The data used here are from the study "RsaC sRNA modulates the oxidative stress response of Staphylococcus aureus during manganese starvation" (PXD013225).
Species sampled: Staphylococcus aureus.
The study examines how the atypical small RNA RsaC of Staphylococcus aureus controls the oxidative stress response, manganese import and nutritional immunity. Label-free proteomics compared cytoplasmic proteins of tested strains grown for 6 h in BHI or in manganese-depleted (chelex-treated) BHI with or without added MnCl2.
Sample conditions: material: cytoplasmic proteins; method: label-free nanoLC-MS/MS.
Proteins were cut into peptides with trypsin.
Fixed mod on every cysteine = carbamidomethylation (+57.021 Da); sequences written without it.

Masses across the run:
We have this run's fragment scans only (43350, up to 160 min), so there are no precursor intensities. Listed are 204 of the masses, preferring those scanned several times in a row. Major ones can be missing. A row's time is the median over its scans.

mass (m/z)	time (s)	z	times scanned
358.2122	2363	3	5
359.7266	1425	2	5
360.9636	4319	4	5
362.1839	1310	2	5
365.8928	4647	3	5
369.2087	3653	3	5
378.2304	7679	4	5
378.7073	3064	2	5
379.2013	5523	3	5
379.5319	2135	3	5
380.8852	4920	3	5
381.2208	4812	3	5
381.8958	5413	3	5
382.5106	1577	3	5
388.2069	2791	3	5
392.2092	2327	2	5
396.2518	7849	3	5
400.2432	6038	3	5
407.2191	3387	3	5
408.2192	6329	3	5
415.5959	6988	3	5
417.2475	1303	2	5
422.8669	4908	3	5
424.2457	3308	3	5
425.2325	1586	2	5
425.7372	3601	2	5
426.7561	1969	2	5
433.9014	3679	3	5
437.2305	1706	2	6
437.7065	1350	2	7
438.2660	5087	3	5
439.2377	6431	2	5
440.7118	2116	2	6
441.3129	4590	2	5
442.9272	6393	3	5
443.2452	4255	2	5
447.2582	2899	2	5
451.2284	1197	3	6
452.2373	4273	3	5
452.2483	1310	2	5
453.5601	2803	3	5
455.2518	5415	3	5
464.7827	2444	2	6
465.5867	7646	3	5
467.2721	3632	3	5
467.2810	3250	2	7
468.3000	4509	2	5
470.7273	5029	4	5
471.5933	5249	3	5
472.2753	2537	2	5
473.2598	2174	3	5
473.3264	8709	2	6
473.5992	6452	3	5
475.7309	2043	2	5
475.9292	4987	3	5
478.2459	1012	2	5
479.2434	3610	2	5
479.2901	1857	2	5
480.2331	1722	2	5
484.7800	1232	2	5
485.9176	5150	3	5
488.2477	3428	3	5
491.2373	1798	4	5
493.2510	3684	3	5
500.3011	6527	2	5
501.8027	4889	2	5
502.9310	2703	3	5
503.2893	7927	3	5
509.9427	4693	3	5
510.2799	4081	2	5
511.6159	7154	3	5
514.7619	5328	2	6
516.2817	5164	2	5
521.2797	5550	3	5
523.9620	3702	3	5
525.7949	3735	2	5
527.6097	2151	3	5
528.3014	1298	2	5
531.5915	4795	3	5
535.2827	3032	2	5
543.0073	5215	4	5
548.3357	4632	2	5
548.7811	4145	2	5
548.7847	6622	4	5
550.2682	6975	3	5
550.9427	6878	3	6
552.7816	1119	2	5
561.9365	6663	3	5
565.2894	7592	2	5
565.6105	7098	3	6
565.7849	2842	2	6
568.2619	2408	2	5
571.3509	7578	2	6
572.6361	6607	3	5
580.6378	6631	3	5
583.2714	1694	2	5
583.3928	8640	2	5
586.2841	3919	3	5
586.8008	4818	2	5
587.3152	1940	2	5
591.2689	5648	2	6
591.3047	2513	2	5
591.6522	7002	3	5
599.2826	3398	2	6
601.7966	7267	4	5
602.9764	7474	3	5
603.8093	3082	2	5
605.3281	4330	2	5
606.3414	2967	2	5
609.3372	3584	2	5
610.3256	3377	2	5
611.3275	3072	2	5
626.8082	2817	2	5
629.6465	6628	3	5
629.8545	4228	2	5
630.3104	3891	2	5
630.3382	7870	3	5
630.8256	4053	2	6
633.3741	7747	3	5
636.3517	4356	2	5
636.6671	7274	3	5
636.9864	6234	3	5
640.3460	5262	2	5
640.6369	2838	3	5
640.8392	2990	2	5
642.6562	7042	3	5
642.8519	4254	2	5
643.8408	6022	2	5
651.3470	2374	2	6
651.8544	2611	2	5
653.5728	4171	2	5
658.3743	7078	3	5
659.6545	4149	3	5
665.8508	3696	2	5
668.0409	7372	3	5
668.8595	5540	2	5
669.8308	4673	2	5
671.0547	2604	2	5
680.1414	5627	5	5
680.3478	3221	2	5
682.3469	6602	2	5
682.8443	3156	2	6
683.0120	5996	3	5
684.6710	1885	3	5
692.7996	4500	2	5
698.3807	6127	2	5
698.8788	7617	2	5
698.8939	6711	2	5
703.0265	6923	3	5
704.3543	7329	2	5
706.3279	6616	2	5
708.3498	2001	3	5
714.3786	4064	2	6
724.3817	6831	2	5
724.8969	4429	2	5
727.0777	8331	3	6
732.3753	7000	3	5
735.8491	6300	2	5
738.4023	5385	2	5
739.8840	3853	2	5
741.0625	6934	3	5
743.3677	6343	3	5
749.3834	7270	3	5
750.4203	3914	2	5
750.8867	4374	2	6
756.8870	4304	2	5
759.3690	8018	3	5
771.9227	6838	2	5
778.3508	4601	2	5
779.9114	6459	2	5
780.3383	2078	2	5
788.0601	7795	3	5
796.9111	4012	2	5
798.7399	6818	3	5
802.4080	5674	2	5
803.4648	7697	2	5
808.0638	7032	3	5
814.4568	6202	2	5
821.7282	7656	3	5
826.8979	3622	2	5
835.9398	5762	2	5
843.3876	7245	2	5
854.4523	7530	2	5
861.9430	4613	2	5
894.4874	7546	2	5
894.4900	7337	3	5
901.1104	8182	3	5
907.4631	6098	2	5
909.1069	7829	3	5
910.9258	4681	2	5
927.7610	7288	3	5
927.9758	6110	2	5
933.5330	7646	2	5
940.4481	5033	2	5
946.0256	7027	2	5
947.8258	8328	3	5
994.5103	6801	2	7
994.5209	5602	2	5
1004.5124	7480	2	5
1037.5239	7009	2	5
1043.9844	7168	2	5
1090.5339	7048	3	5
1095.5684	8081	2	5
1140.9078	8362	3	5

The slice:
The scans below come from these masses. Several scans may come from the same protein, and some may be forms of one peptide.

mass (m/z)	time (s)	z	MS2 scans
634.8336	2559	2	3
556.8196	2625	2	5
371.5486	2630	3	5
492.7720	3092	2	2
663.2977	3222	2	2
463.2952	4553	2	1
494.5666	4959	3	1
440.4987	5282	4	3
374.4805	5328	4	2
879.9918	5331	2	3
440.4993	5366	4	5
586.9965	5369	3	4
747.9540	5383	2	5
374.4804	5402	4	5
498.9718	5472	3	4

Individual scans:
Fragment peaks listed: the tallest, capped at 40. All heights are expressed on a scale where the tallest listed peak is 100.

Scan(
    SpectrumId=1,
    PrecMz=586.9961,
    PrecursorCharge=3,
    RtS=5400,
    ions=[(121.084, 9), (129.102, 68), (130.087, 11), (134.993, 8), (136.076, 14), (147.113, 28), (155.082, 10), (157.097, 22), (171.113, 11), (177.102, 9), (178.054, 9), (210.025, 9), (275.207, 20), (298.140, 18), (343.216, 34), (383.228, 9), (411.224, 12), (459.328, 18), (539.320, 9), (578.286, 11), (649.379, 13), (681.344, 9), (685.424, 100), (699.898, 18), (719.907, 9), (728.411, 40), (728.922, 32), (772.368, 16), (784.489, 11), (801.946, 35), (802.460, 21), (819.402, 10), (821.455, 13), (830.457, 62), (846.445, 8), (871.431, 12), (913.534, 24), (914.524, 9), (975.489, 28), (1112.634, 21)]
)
Fragment assignments: 147.113 [y1 +K], 275.207 [y2 +K], 459.328 [y4 +AI], 685.424 [y6 +PE], 343.216 [y6 2+], 784.489 [y7 +V], 913.534 [y8 +E], 1112.634 [y10 +AQ], 649.379 [y12 2+ +GK], 699.898 [y13 2+ +T], 728.411 [y14 2+ +G], 801.946 [y15 2+ +F], 830.457 [y16 2+ +G], 157.097 [b2 +VG], 846.445 [b9], 975.489 [b10 +E], 130.087 [y1-NH3], 821.455 [y16-H2O 2+], 129.102 [a2], 298.140 [internal PEA], 411.224 [internal PEAI], 539.320 [internal PEAIK]
Top candidate: VGFGTGKAQEVPEAIKK
Confidence: 99%
Protein: Small ribosomal subunit protein uS5 (rpsE, P66578)

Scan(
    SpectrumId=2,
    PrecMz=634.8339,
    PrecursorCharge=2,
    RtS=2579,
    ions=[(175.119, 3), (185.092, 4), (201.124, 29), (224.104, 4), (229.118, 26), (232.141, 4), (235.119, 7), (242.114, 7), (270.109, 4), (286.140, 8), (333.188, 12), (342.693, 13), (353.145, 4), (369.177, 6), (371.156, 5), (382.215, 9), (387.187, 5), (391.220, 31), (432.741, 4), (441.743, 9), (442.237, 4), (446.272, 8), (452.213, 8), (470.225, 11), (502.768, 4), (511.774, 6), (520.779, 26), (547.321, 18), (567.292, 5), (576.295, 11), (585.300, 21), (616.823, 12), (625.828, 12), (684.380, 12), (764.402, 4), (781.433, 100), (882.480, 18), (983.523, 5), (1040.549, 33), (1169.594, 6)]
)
Fragment assignments: 175.119 [y1 +R], 232.141 [y2 +G], 333.188 [y3 +T], 446.272 [y4 +I], 547.321 [y5 +T], 684.380 [y6 +H], 342.693 [y6 2+], 781.433 [y7 +P], 391.220 [y7 2+], 882.480 [y8 +T], 441.743 [y8 2+], 983.523 [y9 +T], 1040.549 [y10 +G], 520.779 [y10 2+], 1169.594 [y11 +E], 585.300 [y11 2+], 229.118 [b2 +VE], 286.140 [b3 +G], 387.187 [b4 +T], 764.402 [y7-NH3], 382.215 [y7-H2O 2+], 432.741 [y8-H2O 2+], 511.774 [y10-H2O 2+], 576.295 [y11-H2O 2+], 369.177 [b4-H2O], 470.225 [b5-H2O], 201.124 [a2], 625.828 [parent-H2O 2+], 235.119 [internal PH]
Top candidate: VEGTTPHTITGR
Confidence: 99%
Protein: Small ribosomal subunit protein uS5 (rpsE, P66578)

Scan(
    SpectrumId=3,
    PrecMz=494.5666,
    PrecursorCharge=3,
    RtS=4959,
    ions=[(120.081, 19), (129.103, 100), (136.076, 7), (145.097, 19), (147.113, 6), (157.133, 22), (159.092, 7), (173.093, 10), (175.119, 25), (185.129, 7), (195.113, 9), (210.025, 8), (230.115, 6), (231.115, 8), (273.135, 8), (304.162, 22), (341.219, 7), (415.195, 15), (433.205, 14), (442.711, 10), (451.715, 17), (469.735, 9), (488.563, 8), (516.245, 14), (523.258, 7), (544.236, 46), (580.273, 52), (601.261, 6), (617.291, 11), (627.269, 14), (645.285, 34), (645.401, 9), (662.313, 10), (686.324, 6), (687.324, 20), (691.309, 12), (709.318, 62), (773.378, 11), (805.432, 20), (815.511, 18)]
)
Fragment assignments: 175.119 [y1 +R], 304.162 [y2 +E], 433.205 [y3 +E], 580.273 [y4 +F], 709.318 [y5 +E], 469.735 [y7 2+ +TK], 415.195 [b3 +REE], 544.236 [b4 +E], 645.285 [b5 +T], 773.378 [b6 +K], 451.715 [b7 2+ +E], 691.309 [y5-H2O], 627.269 [b5-H2O], 442.711 [b7-H2O 2+], 516.245 [b8-H2O 2+], 617.291 [a5], 488.563 [parent-H2O 3+], 120.081 [imm. F]
Top candidate: REEETKEFEER
Confidence: 99%
Protein: Small ribosomal subunit protein uS5 (rpsE, P66578)

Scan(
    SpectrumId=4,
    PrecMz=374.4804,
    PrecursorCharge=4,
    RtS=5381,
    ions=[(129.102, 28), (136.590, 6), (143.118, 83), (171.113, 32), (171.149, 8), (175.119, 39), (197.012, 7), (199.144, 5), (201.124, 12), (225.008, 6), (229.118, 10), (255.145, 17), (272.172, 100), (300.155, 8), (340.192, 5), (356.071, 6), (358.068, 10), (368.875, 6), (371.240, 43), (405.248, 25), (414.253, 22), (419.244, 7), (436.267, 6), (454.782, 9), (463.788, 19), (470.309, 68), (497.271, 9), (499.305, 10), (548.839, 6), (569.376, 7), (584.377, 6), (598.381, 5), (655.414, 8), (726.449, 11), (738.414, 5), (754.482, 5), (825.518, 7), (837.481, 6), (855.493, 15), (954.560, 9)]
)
Fragment assignments: 175.119 [y1 +R], 272.172 [y2 +P], 136.590 [y2 2+], 371.240 [y3 +V], 470.309 [y4 +V], 569.376 [y5 +V], 598.381 [y11 2+], 171.113 [b2 +AV], 300.155 [b3 +E], 255.145 [y2-NH3], 454.782 [y8-NH3 2+], 143.118 [a2], 171.149 [internal VV-CO], 199.144 [internal VV], 201.124 [internal VE-CO], 229.118 [internal VE]
Top candidate: AVEAAKKDLVVVPR
Confidence: 99%
Protein: Small ribosomal subunit protein uS5 (rpsE, P66578)

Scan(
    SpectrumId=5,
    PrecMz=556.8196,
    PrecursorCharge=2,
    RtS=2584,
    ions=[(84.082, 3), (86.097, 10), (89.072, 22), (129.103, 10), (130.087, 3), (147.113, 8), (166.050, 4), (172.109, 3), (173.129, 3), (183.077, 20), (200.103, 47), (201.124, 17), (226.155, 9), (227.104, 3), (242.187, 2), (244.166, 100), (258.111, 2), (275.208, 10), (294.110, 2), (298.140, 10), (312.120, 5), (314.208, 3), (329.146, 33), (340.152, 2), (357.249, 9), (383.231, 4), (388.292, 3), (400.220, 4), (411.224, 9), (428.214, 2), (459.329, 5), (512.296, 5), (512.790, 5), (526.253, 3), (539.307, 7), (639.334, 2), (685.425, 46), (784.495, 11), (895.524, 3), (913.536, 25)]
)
Relative to scan 1, this peptide measures about 646.34 Da lighter. The peaks in common include scan 1's y1, y2, y4, y6, y7 and y8. Shifted by that mass: that scan's b9 to 200.103 (b2 here), b10 to 329.146 (b3 here).
Fragment assignments: 147.113 [y1 +K], 275.208 [y2 +K], 388.292 [y3 +I], 459.329 [y4 +A], 685.425 [y6 +PE], 784.495 [y7 +V], 913.536 [y8 +E], 200.103 [b2 +AQ], 329.146 [b3 +E], 428.214 [b4 +V], 129.103 [y1-H2O], 130.087 [y1-NH3], 895.524 [y8-H2O], 512.296 [y9-H2O 2+], 512.790 [y9-NH3 2+], 183.077 [b2-NH3], 312.120 [b3-NH3], 172.109 [a2], 400.220 [a4], 227.104 [internal PE], 242.187 [internal IK], 258.111 [internal QE], 298.140 [internal PEA], 411.224 [internal PEAI], 84.082 [imm. K-NH3], 86.097 [imm. L/I]
Top candidate: AQEVPEAIKK
Confidence: 99%
Protein: Small ribosomal subunit protein uS5 (rpsE, P66578)

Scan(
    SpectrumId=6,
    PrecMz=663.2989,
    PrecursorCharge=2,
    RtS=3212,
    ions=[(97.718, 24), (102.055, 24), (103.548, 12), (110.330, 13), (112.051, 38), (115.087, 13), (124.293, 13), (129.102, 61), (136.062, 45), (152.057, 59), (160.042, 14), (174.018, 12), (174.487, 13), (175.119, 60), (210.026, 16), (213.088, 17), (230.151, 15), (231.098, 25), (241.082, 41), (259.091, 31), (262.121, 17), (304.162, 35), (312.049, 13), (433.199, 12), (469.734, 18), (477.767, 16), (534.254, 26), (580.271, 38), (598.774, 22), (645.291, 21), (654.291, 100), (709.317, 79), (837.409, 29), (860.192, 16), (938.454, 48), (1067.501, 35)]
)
Against scan 3, the neutral mass is about 156.09 Da lighter. Recurring here: that scan's y1, y2, y3, y4, y5 and y7 2+.
Fragment assignments: 175.119 [y1 +R], 304.162 [y2 +E], 433.199 [y3 +E], 580.271 [y4 +F], 709.317 [y5 +E], 837.409 [y6 +K], 938.454 [y7 +T], 469.734 [y7 2+], 1067.501 [y8 +E], 534.254 [y8 2+], 598.774 [y9 2+ +E], 259.091 [b2 +EE], 241.082 [b2-H2O], 102.055 [a1], 231.098 [a2], 654.291 [parent-H2O 2+], 230.151 [internal TK]
Top candidate: EEETKEFEER
Confidence: 99%
Protein: Small ribosomal subunit protein uS5 (rpsE, P66578)

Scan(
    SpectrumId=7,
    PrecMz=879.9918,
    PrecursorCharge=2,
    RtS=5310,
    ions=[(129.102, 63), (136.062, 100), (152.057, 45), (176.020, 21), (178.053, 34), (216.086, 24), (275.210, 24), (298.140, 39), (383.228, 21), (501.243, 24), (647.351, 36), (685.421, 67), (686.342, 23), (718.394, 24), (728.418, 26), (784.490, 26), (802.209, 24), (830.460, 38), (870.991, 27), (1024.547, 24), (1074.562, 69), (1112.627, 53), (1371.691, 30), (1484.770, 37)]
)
The same neutral mass as scan 1, in a different charge state. The peaks in common include that scan's y2, y6, y7, y10, y14 2+ and y16 2+.
Fragment assignments: 275.210 [y2 +KK], 685.421 [y6], 784.490 [y7 +V], 1112.627 [y10 +AQE], 728.418 [y14 2+], 830.460 [y16 2+ +GF], 647.351 [b7], 718.394 [b8 +A], 1074.562 [b11 +QEV], 1371.691 [b14 +PEA], 686.342 [b14 2+], 1484.770 [b15 +I], 1024.547 [y9-NH3], 501.243 [b6-H2O], 129.102 [a2], 870.991 [parent-H2O 2+], 298.140 [internal PEA]
Top candidate: VGFGTGKAQEVPEAIKK
Confidence: 99%
Protein: Small ribosomal subunit protein uS5 (rpsE, P66578)

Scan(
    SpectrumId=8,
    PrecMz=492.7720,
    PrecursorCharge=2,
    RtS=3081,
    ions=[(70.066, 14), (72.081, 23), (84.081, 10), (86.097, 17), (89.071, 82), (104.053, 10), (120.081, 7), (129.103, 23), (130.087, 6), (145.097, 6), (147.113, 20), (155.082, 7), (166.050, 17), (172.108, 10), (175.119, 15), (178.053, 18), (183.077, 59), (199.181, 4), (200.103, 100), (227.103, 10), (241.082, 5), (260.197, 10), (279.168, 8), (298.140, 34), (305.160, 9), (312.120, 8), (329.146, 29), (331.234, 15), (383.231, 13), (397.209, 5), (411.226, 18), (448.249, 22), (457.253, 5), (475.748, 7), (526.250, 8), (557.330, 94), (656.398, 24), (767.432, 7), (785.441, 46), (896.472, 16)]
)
Compared with scan 5, the neutral mass is about 128.10 Da lighter. Recurring here: that scan's b2, b3 and y1. Shifted by that mass: scan 5's y3 to 260.197 (y2 here), y4 to 331.234 (y3 here), y6 to 557.330 (y5 here), y7 to 656.398 (y6 here), y8 to 785.441 (y7 here).
Fragment assignments: 147.113 [y1 +K], 260.197 [y2 +I], 331.234 [y3 +A], 557.330 [y5 +PE], 279.168 [y5 2+], 656.398 [y6 +V], 785.441 [y7 +E], 457.253 [y8 2+ +Q], 200.103 [b2 +AQ], 329.146 [b3 +E], 129.103 [y1-H2O], 130.087 [y1-NH3], 767.432 [y7-H2O], 896.472 [y8-NH3], 448.249 [y8-H2O 2+], 183.077 [b2-NH3], 312.120 [b3-NH3], 172.108 [a2], 227.103 [internal PE], 298.140 [internal PEA], 397.209 [internal VPEA], 411.226 [internal PEAI], 70.066 [imm. P], 72.081 [imm. V], 84.081 [imm. K-NH3], 86.097 [imm. L/I]
Top candidate: AQEVPEAIK
Confidence: 99%
Protein: Small ribosomal subunit protein uS5 (rpsE, P66578)

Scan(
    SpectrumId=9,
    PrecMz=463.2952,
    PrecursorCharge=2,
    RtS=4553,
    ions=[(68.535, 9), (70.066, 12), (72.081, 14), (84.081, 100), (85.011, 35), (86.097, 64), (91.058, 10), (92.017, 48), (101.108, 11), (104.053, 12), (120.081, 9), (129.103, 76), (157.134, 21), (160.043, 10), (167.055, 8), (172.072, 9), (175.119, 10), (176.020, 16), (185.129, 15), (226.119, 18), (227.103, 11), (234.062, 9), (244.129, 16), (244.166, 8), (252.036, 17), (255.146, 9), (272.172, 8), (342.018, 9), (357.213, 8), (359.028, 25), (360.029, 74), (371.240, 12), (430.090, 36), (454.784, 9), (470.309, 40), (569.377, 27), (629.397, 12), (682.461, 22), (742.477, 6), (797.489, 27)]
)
Relative to scan 4, the neutral mass is about 569.32 Da lighter. The peaks in common include scan 4's y1, y2, y3, y4 and y5.
Fragment assignments: 175.119 [y1 +R], 272.172 [y2 +P], 371.240 [y3 +V], 470.309 [y4 +V], 569.377 [y5 +V], 682.461 [y6 +L], 797.489 [y7 +D], 244.129 [b2 +KD], 357.213 [b3 +L], 255.146 [y2-NH3], 226.119 [b2-H2O], 227.103 [b2-NH3], 101.108 [a1], 454.784 [parent-NH3 2+], 70.066 [imm. P], 72.081 [imm. V], 84.081 [imm. K-NH3], 86.097 [imm. L/I]
Top candidate: KDLVVVPR
Confidence: 99%
Protein: Small ribosomal subunit protein uS5 (rpsE, P66578)

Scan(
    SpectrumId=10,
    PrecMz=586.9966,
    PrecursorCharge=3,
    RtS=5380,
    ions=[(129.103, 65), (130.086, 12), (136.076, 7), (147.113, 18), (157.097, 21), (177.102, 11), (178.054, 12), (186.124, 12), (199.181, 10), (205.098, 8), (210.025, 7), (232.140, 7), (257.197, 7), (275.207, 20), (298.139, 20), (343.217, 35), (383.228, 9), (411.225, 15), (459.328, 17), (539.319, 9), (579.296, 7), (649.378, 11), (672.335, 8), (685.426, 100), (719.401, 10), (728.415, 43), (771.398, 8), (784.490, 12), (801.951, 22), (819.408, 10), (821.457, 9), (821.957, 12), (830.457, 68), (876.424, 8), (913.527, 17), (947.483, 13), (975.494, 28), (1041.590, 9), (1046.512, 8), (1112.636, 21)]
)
The same neutral mass as scan 7, in a different charge state. The peaks in common include that scan's y2, y6, y7, y10, y14 2+ and y16 2+.
Fragment assignments: 147.113 [y1 +K], 275.207 [y2 +K], 459.328 [y4 +AI], 685.426 [y6 +PE], 343.217 [y6 2+], 784.490 [y7 +V], 913.527 [y8 +E], 1041.590 [y9 +Q], 1112.636 [y10 +A], 649.378 [y12 2+ +GK], 728.415 [y14 2+ +GT], 801.951 [y15 2+ +F], 830.457 [y16 2+ +G], 157.097 [b2 +VG], 975.494 [b10], 130.086 [y1-NH3], 257.197 [y2-H2O], 719.401 [y14-H2O 2+], 821.457 [y16-H2O 2+], 821.957 [y16-NH3 2+], 129.103 [a2], 177.102 [internal GF-CO], 186.124 [internal GK], 205.098 [internal GF], 298.139 [internal PEA], 411.225 [internal PEAI], 539.319 [internal PEAIK]
Top candidate: VGFGTGKAQEVPEAIKK
Confidence: 99%
Protein: Small ribosomal subunit protein uS5 (rpsE, P66578)

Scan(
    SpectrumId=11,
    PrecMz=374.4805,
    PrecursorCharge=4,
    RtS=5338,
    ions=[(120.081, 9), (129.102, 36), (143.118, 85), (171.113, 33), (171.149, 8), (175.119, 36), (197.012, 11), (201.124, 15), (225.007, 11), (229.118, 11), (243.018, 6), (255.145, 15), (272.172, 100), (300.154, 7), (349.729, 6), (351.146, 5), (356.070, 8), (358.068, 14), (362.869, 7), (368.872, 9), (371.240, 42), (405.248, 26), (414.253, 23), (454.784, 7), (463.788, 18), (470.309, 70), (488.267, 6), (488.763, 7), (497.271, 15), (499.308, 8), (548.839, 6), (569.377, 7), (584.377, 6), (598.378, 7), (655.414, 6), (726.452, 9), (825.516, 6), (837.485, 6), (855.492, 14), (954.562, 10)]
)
Same precursor as scan 4. Shared peaks include scan 4's b2, b3, y1, y2, y3, y4, y5 and y11 2+.
Fragment assignments: 175.119 [y1 +R], 272.172 [y2 +P], 371.240 [y3 +V], 470.309 [y4 +V], 569.377 [y5 +V], 598.378 [y11 2+], 171.113 [b2 +AV], 300.154 [b3 +E], 255.145 [y2-NH3], 454.784 [y8-NH3 2+], 143.118 [a2], 201.124 [internal VE-CO], 229.118 [internal VE]
Top candidate: AVEAAKKDLVVVPR
Confidence: 99%
Protein: Small ribosomal subunit protein uS5 (rpsE, P66578)

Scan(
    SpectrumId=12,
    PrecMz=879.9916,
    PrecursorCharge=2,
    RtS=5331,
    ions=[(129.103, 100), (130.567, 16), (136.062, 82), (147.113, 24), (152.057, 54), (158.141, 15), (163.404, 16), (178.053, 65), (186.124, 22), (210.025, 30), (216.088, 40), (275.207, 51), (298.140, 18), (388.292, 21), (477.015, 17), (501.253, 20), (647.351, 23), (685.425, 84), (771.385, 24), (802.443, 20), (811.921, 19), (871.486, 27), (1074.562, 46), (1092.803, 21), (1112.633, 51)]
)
The same precursor as scan 7 and at about the same time. Shared peaks include that scan's b7, b11, y2, y6 and y10.
Fragment assignments: 147.113 [y1 +K], 275.207 [y2 +K], 388.292 [y3 +I], 685.425 [y6 +PEA], 1112.633 [y10], 647.351 [b7], 1074.562 [b11], 129.103 [a2], 871.486 [parent-NH3 2+], 186.124 [internal GK], 298.140 [internal PEA]
Top candidate: VGFGTGKAQEVPEAIKK
Confidence: 90%
Protein: Small ribosomal subunit protein uS5 (rpsE, P66578)

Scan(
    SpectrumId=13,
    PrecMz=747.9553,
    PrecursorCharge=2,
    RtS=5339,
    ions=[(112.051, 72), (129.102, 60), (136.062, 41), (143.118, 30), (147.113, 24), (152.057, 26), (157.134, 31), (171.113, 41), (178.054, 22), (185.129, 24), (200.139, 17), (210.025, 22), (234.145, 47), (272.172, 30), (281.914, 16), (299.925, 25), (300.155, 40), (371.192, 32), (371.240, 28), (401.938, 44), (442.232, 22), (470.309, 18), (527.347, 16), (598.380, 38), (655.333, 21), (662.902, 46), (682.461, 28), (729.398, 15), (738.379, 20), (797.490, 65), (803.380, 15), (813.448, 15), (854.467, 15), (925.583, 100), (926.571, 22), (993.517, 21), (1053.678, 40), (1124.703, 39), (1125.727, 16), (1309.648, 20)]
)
The same neutral mass as scan 11, at another charge and at about the same time. Shared peaks include scan 11's b2, b3, y2, y3, y4 and y11 2+.
Fragment assignments: 272.172 [y2 +PR], 371.240 [y3 +V], 470.309 [y4 +V], 682.461 [y6 +LV], 797.490 [y7 +D], 925.583 [y8 +K], 1053.678 [y9 +K], 527.347 [y9 2+], 598.380 [y11 2+ +AA], 662.902 [y12 2+ +E], 171.113 [b2 +AV], 300.155 [b3 +E], 371.192 [b4 +A], 442.232 [b5 +A], 813.448 [b8 +KKD], 143.118 [a2], 200.139 [internal AK]
Top candidate: AVEAAKKDLVVVPR
Confidence: 99%
Protein: Small ribosomal subunit protein uS5 (rpsE, P66578)

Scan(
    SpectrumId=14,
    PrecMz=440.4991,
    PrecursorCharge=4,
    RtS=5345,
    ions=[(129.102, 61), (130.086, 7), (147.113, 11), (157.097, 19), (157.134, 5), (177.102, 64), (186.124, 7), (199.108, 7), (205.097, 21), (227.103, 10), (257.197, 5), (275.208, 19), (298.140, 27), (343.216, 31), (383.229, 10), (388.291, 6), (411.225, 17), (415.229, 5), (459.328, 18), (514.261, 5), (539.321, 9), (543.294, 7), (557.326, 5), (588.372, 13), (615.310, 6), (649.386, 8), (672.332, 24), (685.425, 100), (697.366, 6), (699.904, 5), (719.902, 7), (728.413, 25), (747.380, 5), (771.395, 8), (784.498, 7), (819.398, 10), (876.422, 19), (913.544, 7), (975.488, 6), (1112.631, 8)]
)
The same neutral mass as scan 10, at another charge. The peaks in common include scan 10's y2, y4, y6, y6 2+, y7, y8, y10 and y14 2+.
Fragment assignments: 147.113 [y1 +K], 275.208 [y2 +K], 388.291 [y3 +I], 459.328 [y4 +A], 588.372 [y5 +E], 685.425 [y6 +P], 343.216 [y6 2+], 784.498 [y7 +V], 913.544 [y8 +E], 1112.631 [y10 +AQ], 699.904 [y13 2+ +TGK], 728.413 [y14 2+ +G], 157.097 [b2 +VG], 975.488 [b10], 130.086 [y1-NH3], 257.197 [y2-H2O], 719.902 [y14-NH3 2+], 129.102 [a2], 177.102 [internal GF-CO], 186.124 [internal GK], 199.108 [internal PE-CO], 205.097 [internal GF], 227.103 [internal PE], 298.140 [internal PEA], 411.225 [internal PEAI], 539.321 [internal PEAIK]
Top candidate: VGFGTGKAQEVPEAIKK
Confidence: 99%
Protein: Small ribosomal subunit protein uS5 (rpsE, P66578)

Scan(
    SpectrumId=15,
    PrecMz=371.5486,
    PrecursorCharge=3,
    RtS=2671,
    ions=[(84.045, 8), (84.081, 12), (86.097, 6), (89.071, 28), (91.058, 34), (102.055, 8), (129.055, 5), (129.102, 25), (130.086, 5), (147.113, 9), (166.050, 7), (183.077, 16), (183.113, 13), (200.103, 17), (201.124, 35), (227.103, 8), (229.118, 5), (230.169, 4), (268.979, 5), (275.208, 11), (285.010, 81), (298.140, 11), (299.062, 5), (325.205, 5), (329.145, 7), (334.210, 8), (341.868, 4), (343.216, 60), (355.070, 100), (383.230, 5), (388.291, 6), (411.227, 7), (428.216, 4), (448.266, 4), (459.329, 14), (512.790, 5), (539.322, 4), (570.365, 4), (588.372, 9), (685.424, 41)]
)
The same neutral mass as scan 5, in a different charge state. Recurring here: that scan's b2, b3, b4, y1, y2, y3, y4 and y6.
Fragment assignments: 147.113 [y1 +K], 275.208 [y2 +K], 388.291 [y3 +I], 459.329 [y4 +A], 230.169 [y4 2+], 588.372 [y5 +E], 685.424 [y6 +P], 343.216 [y6 2+], 200.103 [b2 +AQ], 329.145 [b3 +E], 428.216 [b4 +V], 129.102 [y1-H2O], 130.086 [y1-NH3], 570.365 [y5-H2O], 334.210 [y6-H2O 2+], 448.266 [y8-H2O 2+], 512.790 [y9-NH3 2+], 183.077 [b2-NH3], 298.140 [internal PEA], 411.227 [internal PEAI], 539.322 [internal PEAIK], 84.045 [imm. E-H2O], 84.081 [imm. K-NH3], 86.097 [imm. L/I], 102.055 [imm. E]
Top candidate: AQEVPEAIKK
Confidence: 99%
Protein: Small ribosomal subunit protein uS5 (rpsE, P66578)

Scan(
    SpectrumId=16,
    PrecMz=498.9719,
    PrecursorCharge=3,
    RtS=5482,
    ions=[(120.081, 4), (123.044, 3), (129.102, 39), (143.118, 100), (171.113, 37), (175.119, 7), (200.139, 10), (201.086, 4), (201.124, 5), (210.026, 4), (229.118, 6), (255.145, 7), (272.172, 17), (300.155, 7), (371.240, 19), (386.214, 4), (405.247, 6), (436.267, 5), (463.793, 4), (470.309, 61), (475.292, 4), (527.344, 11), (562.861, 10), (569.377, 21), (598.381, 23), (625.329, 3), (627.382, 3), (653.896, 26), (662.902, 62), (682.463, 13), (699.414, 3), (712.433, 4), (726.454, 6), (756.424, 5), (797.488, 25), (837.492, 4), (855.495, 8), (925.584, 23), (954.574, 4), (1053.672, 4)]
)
The same neutral mass as scan 11, in a different charge state, but 2 min later. Recurring here: scan 11's b2, b3, y1, y2, y3, y4, y5 and y11 2+.
Fragment assignments: 175.119 [y1 +R], 272.172 [y2 +P], 371.240 [y3 +V], 470.309 [y4 +V], 569.377 [y5 +V], 682.463 [y6 +L], 797.488 [y7 +D], 925.584 [y8 +K], 1053.672 [y9 +K], 527.344 [y9 2+], 562.861 [y10 2+ +A], 598.381 [y11 2+ +A], 662.902 [y12 2+ +E], 712.433 [y13 2+ +V], 475.292 [y13 3+], 171.113 [b2 +AV], 300.155 [b3 +E], 255.145 [y2-NH3], 653.896 [y12-H2O 2+], 143.118 [a2], 200.139 [internal AK], 201.086 [internal EA], 201.124 [internal VE-CO], 229.118 [internal VE]
Top candidate: AVEAAKKDLVVVPR
Confidence: 99%
Protein: Small ribosomal subunit protein uS5 (rpsE, P66578)

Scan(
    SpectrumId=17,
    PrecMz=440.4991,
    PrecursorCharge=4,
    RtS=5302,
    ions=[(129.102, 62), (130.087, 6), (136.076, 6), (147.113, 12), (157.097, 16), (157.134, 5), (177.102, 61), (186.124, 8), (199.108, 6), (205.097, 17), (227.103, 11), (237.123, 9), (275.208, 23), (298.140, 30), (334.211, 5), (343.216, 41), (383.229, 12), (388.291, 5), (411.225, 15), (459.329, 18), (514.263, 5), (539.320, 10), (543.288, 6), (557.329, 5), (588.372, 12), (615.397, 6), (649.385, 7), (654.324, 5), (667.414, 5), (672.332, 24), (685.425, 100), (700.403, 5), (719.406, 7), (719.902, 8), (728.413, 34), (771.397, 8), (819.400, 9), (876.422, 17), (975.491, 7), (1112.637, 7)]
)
Same precursor as scan 14. The peaks in common include scan 14's y2, y3, y4, y5, y6, y6 2+, y10 and y14 2+.
Fragment assignments: 147.113 [y1 +K], 275.208 [y2 +K], 388.291 [y3 +I], 459.329 [y4 +A], 588.372 [y5 +E], 685.425 [y6 +P], 343.216 [y6 2+], 1112.637 [y10], 728.413 [y14 2+], 157.097 [b2 +VG], 975.491 [b10], 130.087 [y1-NH3], 667.414 [y6-H2O], 334.211 [y6-H2O 2+], 719.406 [y14-H2O 2+], 719.902 [y14-NH3 2+], 129.102 [a2], 177.102 [internal GF-CO], 186.124 [internal GK], 199.108 [internal PE-CO], 205.097 [internal GF], 227.103 [internal PE], 298.140 [internal PEA], 411.225 [internal PEAI], 539.320 [internal PEAIK]
Top candidate: VGFGTGKAQEVPEAIKK
Confidence: 99%
Protein: Small ribosomal subunit protein uS5 (rpsE, P66578)

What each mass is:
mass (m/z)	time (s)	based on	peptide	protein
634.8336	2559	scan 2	VEGTTPHTITGR	rpsE
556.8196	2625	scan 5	AQEVPEAIKK	rpsE
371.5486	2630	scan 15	AQEVPEAIKK	rpsE
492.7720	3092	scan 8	AQEVPEAIK	rpsE
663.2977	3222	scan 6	EEETKEFEER	rpsE
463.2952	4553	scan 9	KDLVVVPR	rpsE
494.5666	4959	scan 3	REEETKEFEER	rpsE
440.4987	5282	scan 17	VGFGTGKAQEVPEAIKK	rpsE
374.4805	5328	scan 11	AVEAAKKDLVVVPR	rpsE
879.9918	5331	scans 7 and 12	VGFGTGKAQEVPEAIKK	rpsE
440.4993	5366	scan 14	VGFGTGKAQEVPEAIKK	rpsE
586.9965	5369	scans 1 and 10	VGFGTGKAQEVPEAIKK	rpsE
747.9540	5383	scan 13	AVEAAKKDLVVVPR	rpsE
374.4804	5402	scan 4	AVEAAKKDLVVVPR	rpsE
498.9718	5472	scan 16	AVEAAKKDLVVVPR	rpsE

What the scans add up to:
- Scans 1, 2, 3, 4, 5, 6, 7, 8, 9, 10, 11, 12, 13, 14, 15, 16 and 17: 8 peptides of Small ribosomal subunit protein uS5 (rpsE, P66578). These scans cover residues 4-14 and 46-88 of its 166 residues.